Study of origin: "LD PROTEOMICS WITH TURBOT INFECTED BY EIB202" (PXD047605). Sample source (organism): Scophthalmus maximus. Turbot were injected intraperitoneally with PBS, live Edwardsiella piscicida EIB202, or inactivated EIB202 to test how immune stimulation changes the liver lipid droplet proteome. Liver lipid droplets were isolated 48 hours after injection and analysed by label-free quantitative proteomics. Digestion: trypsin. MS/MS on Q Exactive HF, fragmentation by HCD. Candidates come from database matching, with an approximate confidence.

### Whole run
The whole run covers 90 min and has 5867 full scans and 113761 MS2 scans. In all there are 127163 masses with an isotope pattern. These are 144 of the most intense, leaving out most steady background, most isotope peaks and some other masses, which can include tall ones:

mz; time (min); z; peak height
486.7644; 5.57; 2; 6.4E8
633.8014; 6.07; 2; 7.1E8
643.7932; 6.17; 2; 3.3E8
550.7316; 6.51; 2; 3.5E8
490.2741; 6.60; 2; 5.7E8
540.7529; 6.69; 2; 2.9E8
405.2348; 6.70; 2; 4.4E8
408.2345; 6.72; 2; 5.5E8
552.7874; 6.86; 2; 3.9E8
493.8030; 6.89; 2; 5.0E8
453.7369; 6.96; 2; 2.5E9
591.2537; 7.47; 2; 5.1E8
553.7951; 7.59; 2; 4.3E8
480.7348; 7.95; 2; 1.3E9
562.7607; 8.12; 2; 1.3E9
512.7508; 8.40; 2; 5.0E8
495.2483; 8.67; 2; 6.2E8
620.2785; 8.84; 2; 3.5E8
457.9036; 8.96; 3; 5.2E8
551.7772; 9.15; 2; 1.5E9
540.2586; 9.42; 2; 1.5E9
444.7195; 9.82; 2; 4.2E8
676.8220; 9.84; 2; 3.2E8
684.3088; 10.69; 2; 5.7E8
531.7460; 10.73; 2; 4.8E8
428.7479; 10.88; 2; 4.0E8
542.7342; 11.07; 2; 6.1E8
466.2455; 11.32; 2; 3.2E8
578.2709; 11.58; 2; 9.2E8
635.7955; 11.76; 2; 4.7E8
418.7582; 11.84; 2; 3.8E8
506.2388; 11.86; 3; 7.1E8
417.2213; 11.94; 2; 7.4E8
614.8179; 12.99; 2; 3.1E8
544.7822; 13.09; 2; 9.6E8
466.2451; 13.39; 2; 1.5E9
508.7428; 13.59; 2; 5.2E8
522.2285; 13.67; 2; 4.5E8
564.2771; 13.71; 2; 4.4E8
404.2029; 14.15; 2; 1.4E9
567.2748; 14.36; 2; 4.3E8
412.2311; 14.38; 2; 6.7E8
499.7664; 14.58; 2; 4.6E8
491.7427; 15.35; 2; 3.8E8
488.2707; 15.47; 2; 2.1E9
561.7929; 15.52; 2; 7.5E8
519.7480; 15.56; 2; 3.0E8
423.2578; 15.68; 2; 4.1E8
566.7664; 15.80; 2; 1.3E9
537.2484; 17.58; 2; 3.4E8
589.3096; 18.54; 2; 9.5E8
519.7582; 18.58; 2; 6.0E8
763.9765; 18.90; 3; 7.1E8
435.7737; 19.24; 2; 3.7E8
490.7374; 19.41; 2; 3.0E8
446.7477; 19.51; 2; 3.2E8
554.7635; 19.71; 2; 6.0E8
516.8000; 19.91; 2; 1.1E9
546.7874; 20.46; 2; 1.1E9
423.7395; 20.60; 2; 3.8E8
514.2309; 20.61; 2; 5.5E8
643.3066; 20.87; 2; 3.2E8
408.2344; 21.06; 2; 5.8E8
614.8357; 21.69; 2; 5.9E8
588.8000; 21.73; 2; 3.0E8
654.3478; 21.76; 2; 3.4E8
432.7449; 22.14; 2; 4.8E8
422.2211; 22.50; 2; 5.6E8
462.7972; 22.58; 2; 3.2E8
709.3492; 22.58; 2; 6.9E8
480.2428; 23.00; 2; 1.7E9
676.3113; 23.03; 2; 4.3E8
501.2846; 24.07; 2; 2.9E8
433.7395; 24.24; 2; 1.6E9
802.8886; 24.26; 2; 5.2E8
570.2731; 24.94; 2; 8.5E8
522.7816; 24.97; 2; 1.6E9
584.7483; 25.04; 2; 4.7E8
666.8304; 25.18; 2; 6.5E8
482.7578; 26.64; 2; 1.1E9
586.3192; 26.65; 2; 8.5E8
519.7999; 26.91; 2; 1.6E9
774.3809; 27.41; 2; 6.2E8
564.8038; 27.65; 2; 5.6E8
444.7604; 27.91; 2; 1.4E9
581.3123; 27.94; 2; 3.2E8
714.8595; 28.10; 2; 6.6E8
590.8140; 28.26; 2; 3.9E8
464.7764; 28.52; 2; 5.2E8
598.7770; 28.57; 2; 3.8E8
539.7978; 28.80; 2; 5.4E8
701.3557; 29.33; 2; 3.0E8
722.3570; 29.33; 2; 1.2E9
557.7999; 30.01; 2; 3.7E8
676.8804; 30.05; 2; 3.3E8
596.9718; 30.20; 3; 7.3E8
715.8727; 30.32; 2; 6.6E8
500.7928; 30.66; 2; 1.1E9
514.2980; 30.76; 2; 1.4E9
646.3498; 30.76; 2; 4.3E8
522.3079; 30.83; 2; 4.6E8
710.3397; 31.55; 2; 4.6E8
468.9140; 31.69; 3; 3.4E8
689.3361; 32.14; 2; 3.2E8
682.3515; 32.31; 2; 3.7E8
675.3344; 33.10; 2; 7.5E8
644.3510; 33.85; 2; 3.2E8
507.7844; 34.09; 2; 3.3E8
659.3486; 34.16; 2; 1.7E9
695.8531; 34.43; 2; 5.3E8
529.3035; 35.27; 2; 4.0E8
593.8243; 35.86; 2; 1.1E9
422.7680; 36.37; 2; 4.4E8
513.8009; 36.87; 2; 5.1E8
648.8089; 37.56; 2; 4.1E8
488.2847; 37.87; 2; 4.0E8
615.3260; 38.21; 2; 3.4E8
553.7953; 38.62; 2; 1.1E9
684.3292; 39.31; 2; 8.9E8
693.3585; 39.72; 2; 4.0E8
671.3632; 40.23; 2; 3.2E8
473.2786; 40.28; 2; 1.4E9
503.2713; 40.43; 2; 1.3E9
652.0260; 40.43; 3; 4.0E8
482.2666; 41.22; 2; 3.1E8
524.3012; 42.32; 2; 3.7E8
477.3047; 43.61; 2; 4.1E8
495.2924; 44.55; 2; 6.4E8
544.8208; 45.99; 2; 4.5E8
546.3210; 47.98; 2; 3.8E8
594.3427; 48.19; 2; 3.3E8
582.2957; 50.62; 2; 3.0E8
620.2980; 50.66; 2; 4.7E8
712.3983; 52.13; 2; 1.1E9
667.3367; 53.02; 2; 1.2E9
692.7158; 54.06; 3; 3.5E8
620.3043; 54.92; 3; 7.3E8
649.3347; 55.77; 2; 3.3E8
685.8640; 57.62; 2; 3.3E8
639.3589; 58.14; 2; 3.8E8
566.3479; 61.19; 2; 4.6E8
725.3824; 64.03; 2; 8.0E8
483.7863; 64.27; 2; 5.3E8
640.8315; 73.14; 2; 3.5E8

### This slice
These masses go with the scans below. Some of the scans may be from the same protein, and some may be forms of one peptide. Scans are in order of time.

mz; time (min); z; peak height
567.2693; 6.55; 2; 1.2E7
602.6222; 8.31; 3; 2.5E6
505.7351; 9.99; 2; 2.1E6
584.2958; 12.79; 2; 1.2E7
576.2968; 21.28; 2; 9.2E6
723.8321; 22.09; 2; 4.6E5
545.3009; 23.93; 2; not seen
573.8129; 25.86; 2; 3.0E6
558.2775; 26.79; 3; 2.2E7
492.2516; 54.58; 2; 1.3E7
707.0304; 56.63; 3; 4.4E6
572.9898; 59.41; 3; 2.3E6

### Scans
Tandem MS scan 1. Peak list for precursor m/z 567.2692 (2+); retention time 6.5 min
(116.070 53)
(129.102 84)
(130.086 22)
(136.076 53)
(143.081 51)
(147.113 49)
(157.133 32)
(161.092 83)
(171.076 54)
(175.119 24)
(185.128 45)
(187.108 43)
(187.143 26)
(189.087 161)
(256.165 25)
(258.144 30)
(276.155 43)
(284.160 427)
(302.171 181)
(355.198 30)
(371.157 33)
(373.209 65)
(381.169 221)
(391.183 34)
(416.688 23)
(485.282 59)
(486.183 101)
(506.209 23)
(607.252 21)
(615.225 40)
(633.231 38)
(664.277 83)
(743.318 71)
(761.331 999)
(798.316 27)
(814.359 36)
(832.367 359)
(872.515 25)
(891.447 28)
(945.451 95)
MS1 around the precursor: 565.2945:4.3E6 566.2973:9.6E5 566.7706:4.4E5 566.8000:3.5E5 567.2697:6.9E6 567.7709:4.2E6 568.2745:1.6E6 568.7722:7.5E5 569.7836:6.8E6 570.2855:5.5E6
Fragment ions: 147.113: y1+, 276.155: y2+, 391.183: y3+, 506.209: y4+, 607.252: y5+, 664.277: y6+, 761.331: y7+, 381.169: y7++, 832.367: y8+, 416.688: y8++, 945.451: y9+, 189.087: b2+, 302.171: b3+, 373.209: b4+, 129.102: y1-H2O+, 130.086: y1-NH3+, 258.144: y2-H2O+, 743.318: y7-H2O+, 814.359: y8-H2O+, 171.076: b2-H2O+, 284.160: b3-H2O+, 355.198: b4-H2O+, 161.092: a2+, 157.133: int(IA-CO), 185.128: int(IA), 371.157: int(PGTD), 486.183: int(PGTDD), 615.225: int(PGTDDE)
Ranking: {"STIAPGTDDEK": "99%"}
From: Scinderin like b (scinlb, A0A8D3DUL0)

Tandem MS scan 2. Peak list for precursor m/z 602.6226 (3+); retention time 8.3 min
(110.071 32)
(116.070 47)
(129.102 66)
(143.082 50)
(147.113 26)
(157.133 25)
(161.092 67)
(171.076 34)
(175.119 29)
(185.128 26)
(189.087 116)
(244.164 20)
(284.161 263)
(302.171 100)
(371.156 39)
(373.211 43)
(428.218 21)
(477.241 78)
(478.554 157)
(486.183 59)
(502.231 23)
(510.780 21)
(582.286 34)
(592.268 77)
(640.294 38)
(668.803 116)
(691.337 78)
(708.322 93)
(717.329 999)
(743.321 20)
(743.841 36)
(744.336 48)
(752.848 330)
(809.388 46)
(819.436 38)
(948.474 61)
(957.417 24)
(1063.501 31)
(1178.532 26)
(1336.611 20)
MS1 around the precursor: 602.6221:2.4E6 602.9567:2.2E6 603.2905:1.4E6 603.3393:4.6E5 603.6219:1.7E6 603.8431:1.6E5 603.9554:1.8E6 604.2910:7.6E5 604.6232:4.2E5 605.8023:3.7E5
Against scan 1, this peptide measures about 672.32 Da heavier. The peaks in common include that scan's b2+, b3+ and b4+. Shifted by that mass, divided by the ion's charge: that scan's y1+ to 819.436 (y7+ here), y2+ to 948.474 (y8+ here), y3+ to 1063.501 (y9+ here), y4+ to 1178.532 (y10+ here), y7++ to 717.329 (y13++ here).
Fragment ions: 175.119: y1+, 477.241: y4+, 592.268: y5+, 691.337: y6+, 819.436: y7+, 948.474: y8+, 1063.501: y9+, 1178.532: y10+, 640.294: y11++, 668.803: y12++, 717.329: y13++, 752.848: y14++, 502.231: y14+++, 809.388: y15++, 189.087: b2+, 302.171: b3+, 373.211: b4+, 708.322: y13-H2O++, 743.841: y14-H2O++, 744.336: y14-NH3++, 171.076: b2-H2O+, 284.161: b3-H2O+, 161.092: a2+, 157.133: int(IA-CO), 185.128: int(IA), 371.156: int(PGTD), 486.183: int(PGTDD)
Ranking: {"STIAPGTDDEKVDTSNR": "99%"}
From: Scinderin like b (scinlb, A0A8D3DUL0)

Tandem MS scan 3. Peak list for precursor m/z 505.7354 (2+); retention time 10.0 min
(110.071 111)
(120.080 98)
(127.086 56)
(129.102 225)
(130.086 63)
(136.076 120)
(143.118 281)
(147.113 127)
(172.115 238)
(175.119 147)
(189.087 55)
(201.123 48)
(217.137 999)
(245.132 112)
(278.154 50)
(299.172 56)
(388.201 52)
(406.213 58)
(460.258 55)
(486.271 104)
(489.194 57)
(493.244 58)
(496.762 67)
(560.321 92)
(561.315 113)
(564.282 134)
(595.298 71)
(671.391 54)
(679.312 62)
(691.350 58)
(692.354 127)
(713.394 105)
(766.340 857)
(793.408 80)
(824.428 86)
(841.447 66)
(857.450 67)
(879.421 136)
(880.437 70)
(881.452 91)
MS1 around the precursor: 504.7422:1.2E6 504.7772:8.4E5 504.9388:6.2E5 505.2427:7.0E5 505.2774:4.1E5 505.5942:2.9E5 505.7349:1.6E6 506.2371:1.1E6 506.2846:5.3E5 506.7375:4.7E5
Fragment ions: 147.113: y1+, 278.154: y2+, 406.213: y4+, 493.244: y5+, 564.282: y6+, 679.312: y7+, 766.340: y8+, 879.421: y9+, 245.132: b2+, 129.102: y1-H2O+, 130.086: y1-NH3+, 388.201: y4-H2O+, 217.137: a2+, 201.123: int(IS)
Ranking: {"MISDASGAMK": "99%"}
From: Scinderin like b (scinlb, A0A8D3DUL0)

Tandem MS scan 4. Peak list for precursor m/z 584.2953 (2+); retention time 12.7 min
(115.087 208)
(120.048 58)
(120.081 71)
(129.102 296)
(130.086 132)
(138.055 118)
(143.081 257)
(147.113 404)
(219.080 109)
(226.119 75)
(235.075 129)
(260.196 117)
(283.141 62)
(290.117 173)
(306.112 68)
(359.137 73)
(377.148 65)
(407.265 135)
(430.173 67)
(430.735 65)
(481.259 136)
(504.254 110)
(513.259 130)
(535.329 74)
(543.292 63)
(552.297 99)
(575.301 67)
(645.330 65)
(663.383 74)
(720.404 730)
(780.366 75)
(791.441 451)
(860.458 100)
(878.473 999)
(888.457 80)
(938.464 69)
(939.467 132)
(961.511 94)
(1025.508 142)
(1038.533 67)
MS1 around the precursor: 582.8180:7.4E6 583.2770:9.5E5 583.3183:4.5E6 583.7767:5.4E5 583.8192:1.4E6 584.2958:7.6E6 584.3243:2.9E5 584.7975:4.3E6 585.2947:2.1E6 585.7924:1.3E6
Fragment ions: 147.113: y1+, 260.196: y2+, 407.265: y3+, 535.329: y4+, 663.383: y5+, 720.404: y6+, 791.441: y7+, 878.473: y8+, 1025.508: y9+, 513.259: y9++, 143.081: b2+, 290.117: b3+, 377.148: b4+, 129.102: y1-H2O+, 130.086: y1-NH3+, 860.458: y8-H2O+, 430.735: y8-H2O++, 961.511: y9-CH4SO+, 481.259: y9-CH4SO++, 504.254: y9-H2O++, 226.119: b3-CH4SO+, 359.137: b4-H2O+, 430.173: b5-H2O+, 115.087: a2+, 552.297: parent-CH4SO++, 219.080: int(AM[+15.9949]), 235.075: int(M[+15.9949]S), 306.112: int(AM[+15.9949]S), 120.081: imm(F)
Ranking: {"AAM[+15.9949]SAGQQFIK": "99%"}
From: Scinderin like b (scinlb, A0A8D3DUL0)

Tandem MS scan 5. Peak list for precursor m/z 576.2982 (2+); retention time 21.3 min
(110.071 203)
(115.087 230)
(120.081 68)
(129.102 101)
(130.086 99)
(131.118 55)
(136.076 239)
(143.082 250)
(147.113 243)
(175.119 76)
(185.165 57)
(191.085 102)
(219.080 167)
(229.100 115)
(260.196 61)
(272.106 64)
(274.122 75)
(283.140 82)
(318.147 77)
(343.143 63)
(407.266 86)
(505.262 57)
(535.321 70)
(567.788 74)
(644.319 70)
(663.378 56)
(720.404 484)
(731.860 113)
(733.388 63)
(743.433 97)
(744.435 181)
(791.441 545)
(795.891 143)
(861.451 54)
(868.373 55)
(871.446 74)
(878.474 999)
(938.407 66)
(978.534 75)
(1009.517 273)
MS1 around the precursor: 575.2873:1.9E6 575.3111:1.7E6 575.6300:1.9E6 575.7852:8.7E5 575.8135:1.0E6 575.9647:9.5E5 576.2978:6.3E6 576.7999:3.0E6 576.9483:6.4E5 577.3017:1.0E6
Compared with scan 4, the neutral mass is about 15.99 Da lighter. Shared peaks include scan 4's y1+, y2+, y3+, y4+, y5+, y6+, y7+ and y8+. Shifted by that mass, divided by the ion's charge: scan 4's b3+ to 274.122, y9+ to 1009.517, y9++ to 505.262.
Fragment ions: 147.113: y1+, 260.196: y2+, 407.266: y3+, 535.321: y4+, 663.378: y5+, 720.404: y6+, 791.441: y7+, 878.474: y8+, 1009.517: y9+, 505.262: y9++, 143.082: b2+, 274.122: b3+, 129.102: y1-H2O+, 130.086: y1-NH3+, 861.451: y8-NH3+, 343.143: b4-H2O+, 115.087: a2+, 567.788: parent-NH3++, 191.085: int(MS-CO), 219.080: int(MS), 120.081: imm(F)
Ranking: {"AAMSAGQQFIK": "99%"}
From: Scinderin like b (scinlb, A0A8D3DUL0)

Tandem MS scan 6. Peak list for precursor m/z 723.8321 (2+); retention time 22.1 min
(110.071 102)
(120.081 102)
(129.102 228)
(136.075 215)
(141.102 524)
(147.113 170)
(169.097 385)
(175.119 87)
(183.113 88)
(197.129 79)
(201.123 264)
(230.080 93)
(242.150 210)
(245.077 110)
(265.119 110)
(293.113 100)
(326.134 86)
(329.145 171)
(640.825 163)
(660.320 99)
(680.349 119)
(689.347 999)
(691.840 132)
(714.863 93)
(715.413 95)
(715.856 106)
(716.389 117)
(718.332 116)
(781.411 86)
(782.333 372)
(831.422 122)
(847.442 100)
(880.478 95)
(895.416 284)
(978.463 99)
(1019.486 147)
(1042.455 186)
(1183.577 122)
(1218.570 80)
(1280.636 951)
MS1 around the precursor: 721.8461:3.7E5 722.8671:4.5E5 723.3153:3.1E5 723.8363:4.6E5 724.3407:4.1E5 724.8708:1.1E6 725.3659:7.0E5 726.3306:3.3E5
Fragment ions: 147.113: y1+, 782.333: y8+, 895.416: y9+, 1042.455: y10+, 242.150: b3+, 129.102: y1-H2O+, 718.332: y8-CH4SO+, 831.422: y9-CH4SO+, 136.075: imm(Y)
Ranking: {"GALYM[+15.9949]ISDASGAM[+15.9949]K": "90%"}
From: Scinderin like b (scinlb, A0A8D3DUL0)

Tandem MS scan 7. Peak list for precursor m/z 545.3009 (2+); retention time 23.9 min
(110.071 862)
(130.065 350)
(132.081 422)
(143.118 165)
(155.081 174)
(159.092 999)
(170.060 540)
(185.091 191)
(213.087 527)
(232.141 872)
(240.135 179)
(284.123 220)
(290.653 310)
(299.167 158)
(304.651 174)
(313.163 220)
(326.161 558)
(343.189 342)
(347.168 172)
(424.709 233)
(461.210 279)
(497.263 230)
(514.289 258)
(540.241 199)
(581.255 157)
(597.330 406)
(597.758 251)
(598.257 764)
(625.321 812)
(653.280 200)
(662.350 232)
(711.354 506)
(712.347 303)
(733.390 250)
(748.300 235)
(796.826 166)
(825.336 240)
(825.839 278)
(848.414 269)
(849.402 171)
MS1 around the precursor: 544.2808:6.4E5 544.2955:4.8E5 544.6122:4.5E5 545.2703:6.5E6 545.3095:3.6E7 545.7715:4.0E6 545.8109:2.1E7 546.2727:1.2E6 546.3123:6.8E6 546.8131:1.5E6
Fragment ions: 662.350: y6+, 733.390: y7+, 240.135: b3-H2O+
Ranking: {"VSAVAPSSPFK": "60%"}
From: Scinderin like b (scinlb, A0A8D3DUL0), if the peptide is right

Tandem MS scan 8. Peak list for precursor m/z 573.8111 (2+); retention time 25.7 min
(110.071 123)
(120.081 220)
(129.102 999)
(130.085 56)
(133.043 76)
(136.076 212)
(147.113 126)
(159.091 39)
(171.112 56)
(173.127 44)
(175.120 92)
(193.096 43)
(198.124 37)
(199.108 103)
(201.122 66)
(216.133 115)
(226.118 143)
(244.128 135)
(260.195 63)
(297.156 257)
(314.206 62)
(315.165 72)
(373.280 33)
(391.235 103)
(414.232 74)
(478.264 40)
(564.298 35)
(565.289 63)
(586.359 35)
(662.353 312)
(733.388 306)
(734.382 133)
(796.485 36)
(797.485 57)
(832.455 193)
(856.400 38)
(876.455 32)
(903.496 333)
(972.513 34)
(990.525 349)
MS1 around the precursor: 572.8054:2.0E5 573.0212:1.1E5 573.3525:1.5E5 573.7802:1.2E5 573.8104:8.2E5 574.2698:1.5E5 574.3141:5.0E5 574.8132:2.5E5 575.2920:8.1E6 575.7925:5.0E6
Fragment ions: 147.113: y1+, 391.235: y3+, 478.264: y4+, 565.289: y5+, 662.353: y6+, 733.388: y7+, 832.455: y8+, 903.496: y9+, 990.525: y10+, 244.128: b2+, 315.165: b3+, 414.232: b4+, 130.085: y1-NH3+, 972.513: y10-H2O+, 226.118: b2-H2O+, 297.156: b3-H2O+, 129.102: a1+, 216.133: a2+, 171.112: int(AV), 120.081: imm(F)
Ranking: {"[+57.0215]-VSAVAPSSPFK": "85%"}
From: Scinderin like b (scinlb, A0A8D3DUL0)

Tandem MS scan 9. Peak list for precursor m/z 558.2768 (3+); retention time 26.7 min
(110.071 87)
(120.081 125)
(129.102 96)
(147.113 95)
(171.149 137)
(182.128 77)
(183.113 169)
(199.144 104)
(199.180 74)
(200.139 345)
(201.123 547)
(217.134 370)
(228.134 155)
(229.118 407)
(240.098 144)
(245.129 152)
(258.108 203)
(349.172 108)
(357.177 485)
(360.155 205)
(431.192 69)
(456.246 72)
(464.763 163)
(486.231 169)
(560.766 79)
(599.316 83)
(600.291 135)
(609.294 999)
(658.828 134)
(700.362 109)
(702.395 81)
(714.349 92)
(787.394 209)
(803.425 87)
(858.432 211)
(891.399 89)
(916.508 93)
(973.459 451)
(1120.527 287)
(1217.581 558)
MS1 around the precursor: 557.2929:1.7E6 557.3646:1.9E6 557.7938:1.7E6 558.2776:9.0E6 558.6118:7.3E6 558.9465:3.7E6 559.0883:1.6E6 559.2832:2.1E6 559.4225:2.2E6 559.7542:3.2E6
Fragment ions: 147.113: y1+, 349.172: y3+, 486.231: y4+, 599.316: y5+, 787.394: y7+, 858.432: y8+, 1120.527: y10+, 560.766: y10++, 1217.581: y11+, 609.294: y11++, 658.828: y12++, 229.118: b2+, 357.177: b3+, 456.246: b4+, 700.362: b6+, 973.459: b9+, 129.102: y1-H2O+, 600.291: y11-H2O++, 714.349: y13-NH3++, 201.123: a2+, 200.139: int(QV-CO), 217.134: int(PF-CO), 228.134: int(QV), 240.098: int(EQ-H2O), 245.129: int(PF), 258.108: int(EQ), 360.155: int(PFD), 431.192: int(PFDA), 110.071: imm(H), 120.081: imm(F)
Ranking: {"VEQVPFDASTLHSDK": "99%"}
From: Scinderin like b (scinlb, A0A8D3DUL0)

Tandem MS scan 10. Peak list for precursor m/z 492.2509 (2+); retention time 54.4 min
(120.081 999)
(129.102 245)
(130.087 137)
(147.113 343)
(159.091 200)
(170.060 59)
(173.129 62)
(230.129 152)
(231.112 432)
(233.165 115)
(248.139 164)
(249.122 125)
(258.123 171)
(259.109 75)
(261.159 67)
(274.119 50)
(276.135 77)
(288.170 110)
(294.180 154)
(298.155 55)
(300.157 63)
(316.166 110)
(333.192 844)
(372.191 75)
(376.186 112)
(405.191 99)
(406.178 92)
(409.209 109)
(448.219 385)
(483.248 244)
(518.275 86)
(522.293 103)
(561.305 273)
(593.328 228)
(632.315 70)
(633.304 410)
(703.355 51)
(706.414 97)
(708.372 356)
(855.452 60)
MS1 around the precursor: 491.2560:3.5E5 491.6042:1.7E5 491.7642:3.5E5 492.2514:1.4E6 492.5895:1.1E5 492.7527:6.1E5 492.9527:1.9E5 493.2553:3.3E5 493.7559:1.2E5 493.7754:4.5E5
Fragment ions: 147.113: y1+, 333.192: y2+, 448.219: y3+, 561.305: y4+, 708.372: y5+, 276.135: b2+, 129.102: y1-H2O+, 130.087: y1-NH3+, 316.166: y2-NH3+, 258.123: b2-H2O+, 259.109: b2-NH3+, 405.191: b3-H2O+, 406.178: b3-NH3+, 518.275: b4-H2O+, 633.304: b5-H2O+, 248.139: a2+, 483.248: parent-H2O++, 233.165: int(FI-CO), 261.159: int(FI), 376.186: int(FID), 120.081: imm(F), 159.091: imm(W)
Ranking: {"QFFIDWK": "99%"}
From: Scinderin like b (scinlb, A0A8D3DUL0)

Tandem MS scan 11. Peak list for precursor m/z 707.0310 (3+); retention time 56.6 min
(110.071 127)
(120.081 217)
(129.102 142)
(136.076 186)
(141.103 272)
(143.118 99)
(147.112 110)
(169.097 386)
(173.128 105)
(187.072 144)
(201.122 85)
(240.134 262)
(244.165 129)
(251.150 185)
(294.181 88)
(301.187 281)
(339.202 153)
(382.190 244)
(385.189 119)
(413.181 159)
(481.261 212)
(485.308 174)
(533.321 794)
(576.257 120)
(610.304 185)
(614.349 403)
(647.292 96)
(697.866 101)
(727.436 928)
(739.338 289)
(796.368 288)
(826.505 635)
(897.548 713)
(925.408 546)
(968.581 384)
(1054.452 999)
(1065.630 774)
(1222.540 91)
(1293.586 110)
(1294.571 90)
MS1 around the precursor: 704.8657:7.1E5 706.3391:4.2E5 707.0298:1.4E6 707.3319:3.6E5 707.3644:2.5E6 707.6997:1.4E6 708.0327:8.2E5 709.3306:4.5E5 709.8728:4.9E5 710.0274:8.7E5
Fragment ions: 147.112: y1+, 244.165: y2+, 301.187: y3+, 485.308: y5+, 614.349: y6+, 727.436: y7+, 826.505: y8+, 897.548: y9+, 968.581: y10+, 1065.630: y11+, 533.321: y11++, 251.150: b2+, 382.190: b3+, 481.261: b4+, 610.304: b5+, 739.338: b6+, 796.368: b7+, 925.408: b8+, 1054.452: b9+, 576.257: b10++, 1222.540: b11+, 1293.586: b12+, 647.292: b12++, 129.102: y1-H2O+, 141.103: int(PA-CO), 169.097: int(PA), 187.072: int(EG), 240.134: int(PAA), 339.202: int(PAAV), 110.071: imm(H)
Ranking: {"LHMVEEGEEPAAVIEALGPK": "99%"}
From: Scinderin like b (scinlb, A0A8D3DUL0)

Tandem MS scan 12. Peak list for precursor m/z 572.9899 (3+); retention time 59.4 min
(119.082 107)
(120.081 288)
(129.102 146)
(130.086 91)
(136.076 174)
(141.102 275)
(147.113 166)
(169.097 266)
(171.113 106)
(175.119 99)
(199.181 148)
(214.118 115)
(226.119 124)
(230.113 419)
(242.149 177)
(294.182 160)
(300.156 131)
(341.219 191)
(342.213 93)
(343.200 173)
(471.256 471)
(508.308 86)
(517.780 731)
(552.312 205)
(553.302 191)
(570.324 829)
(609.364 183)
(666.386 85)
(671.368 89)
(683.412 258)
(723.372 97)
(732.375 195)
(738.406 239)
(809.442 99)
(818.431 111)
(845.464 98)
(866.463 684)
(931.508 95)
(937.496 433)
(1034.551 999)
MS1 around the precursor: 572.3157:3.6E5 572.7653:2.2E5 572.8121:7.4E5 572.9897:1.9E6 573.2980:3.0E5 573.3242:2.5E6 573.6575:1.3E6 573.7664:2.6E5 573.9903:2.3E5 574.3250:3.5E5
Fragment ions: 147.113: y1+, 294.182: y2+, 508.308: y4+, 609.364: y5+, 738.406: y6+, 809.442: y7+, 866.463: y8+, 937.496: y9+, 1034.551: y10+, 517.780: y10++, 230.113: b2+, 343.200: b3+, 471.256: b4+, 570.324: b5+, 683.412: b6+, 129.102: y1-H2O+, 130.086: y1-NH3+, 552.312: b5-H2O+, 553.302: b5-NH3+, 666.386: b6-NH3+, 141.102: int(PA-CO), 169.097: int(PA), 226.119: int(PAG), 242.149: int(QI), 341.219: int(IQV), 120.081: imm(F)
Ranking: {"TQIQVLPAGAETTLFK": "99%"}
From: Scinderin like b (scinlb, A0A8D3DUL0)

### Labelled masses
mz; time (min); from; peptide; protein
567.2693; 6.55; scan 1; STIAPGTDDEK; scinlb
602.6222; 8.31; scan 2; STIAPGTDDEKVDTSNR; scinlb
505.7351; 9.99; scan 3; MISDASGAMK; scinlb
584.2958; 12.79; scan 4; AAM[+15.9949]SAGQQFIK; scinlb
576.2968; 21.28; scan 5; AAMSAGQQFIK; scinlb
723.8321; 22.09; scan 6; GALYM[+15.9949]ISDASGAM[+15.9949]K; scinlb
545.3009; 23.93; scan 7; VSAVAPSSPFK (uncertain); scinlb, if the peptide is right
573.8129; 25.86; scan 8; [+57.0215]-VSAVAPSSPFK; scinlb
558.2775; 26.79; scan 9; VEQVPFDASTLHSDK; scinlb
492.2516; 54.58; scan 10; QFFIDWK; scinlb
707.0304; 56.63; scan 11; LHMVEEGEEPAAVIEALGPK; scinlb
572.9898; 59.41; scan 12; TQIQVLPAGAETTLFK; scinlb

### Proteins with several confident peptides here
- Scans 1, 2, 3, 4, 5, 6, 8, 9, 10, 11 and 12: 10 peptides of Scinderin like b (scinlb, A0A8D3DUL0). These scans cover residues 277-313, 316-340, 375-385, 393-415 and 435-449 of its 794 residues. Scan 7 may belong here too.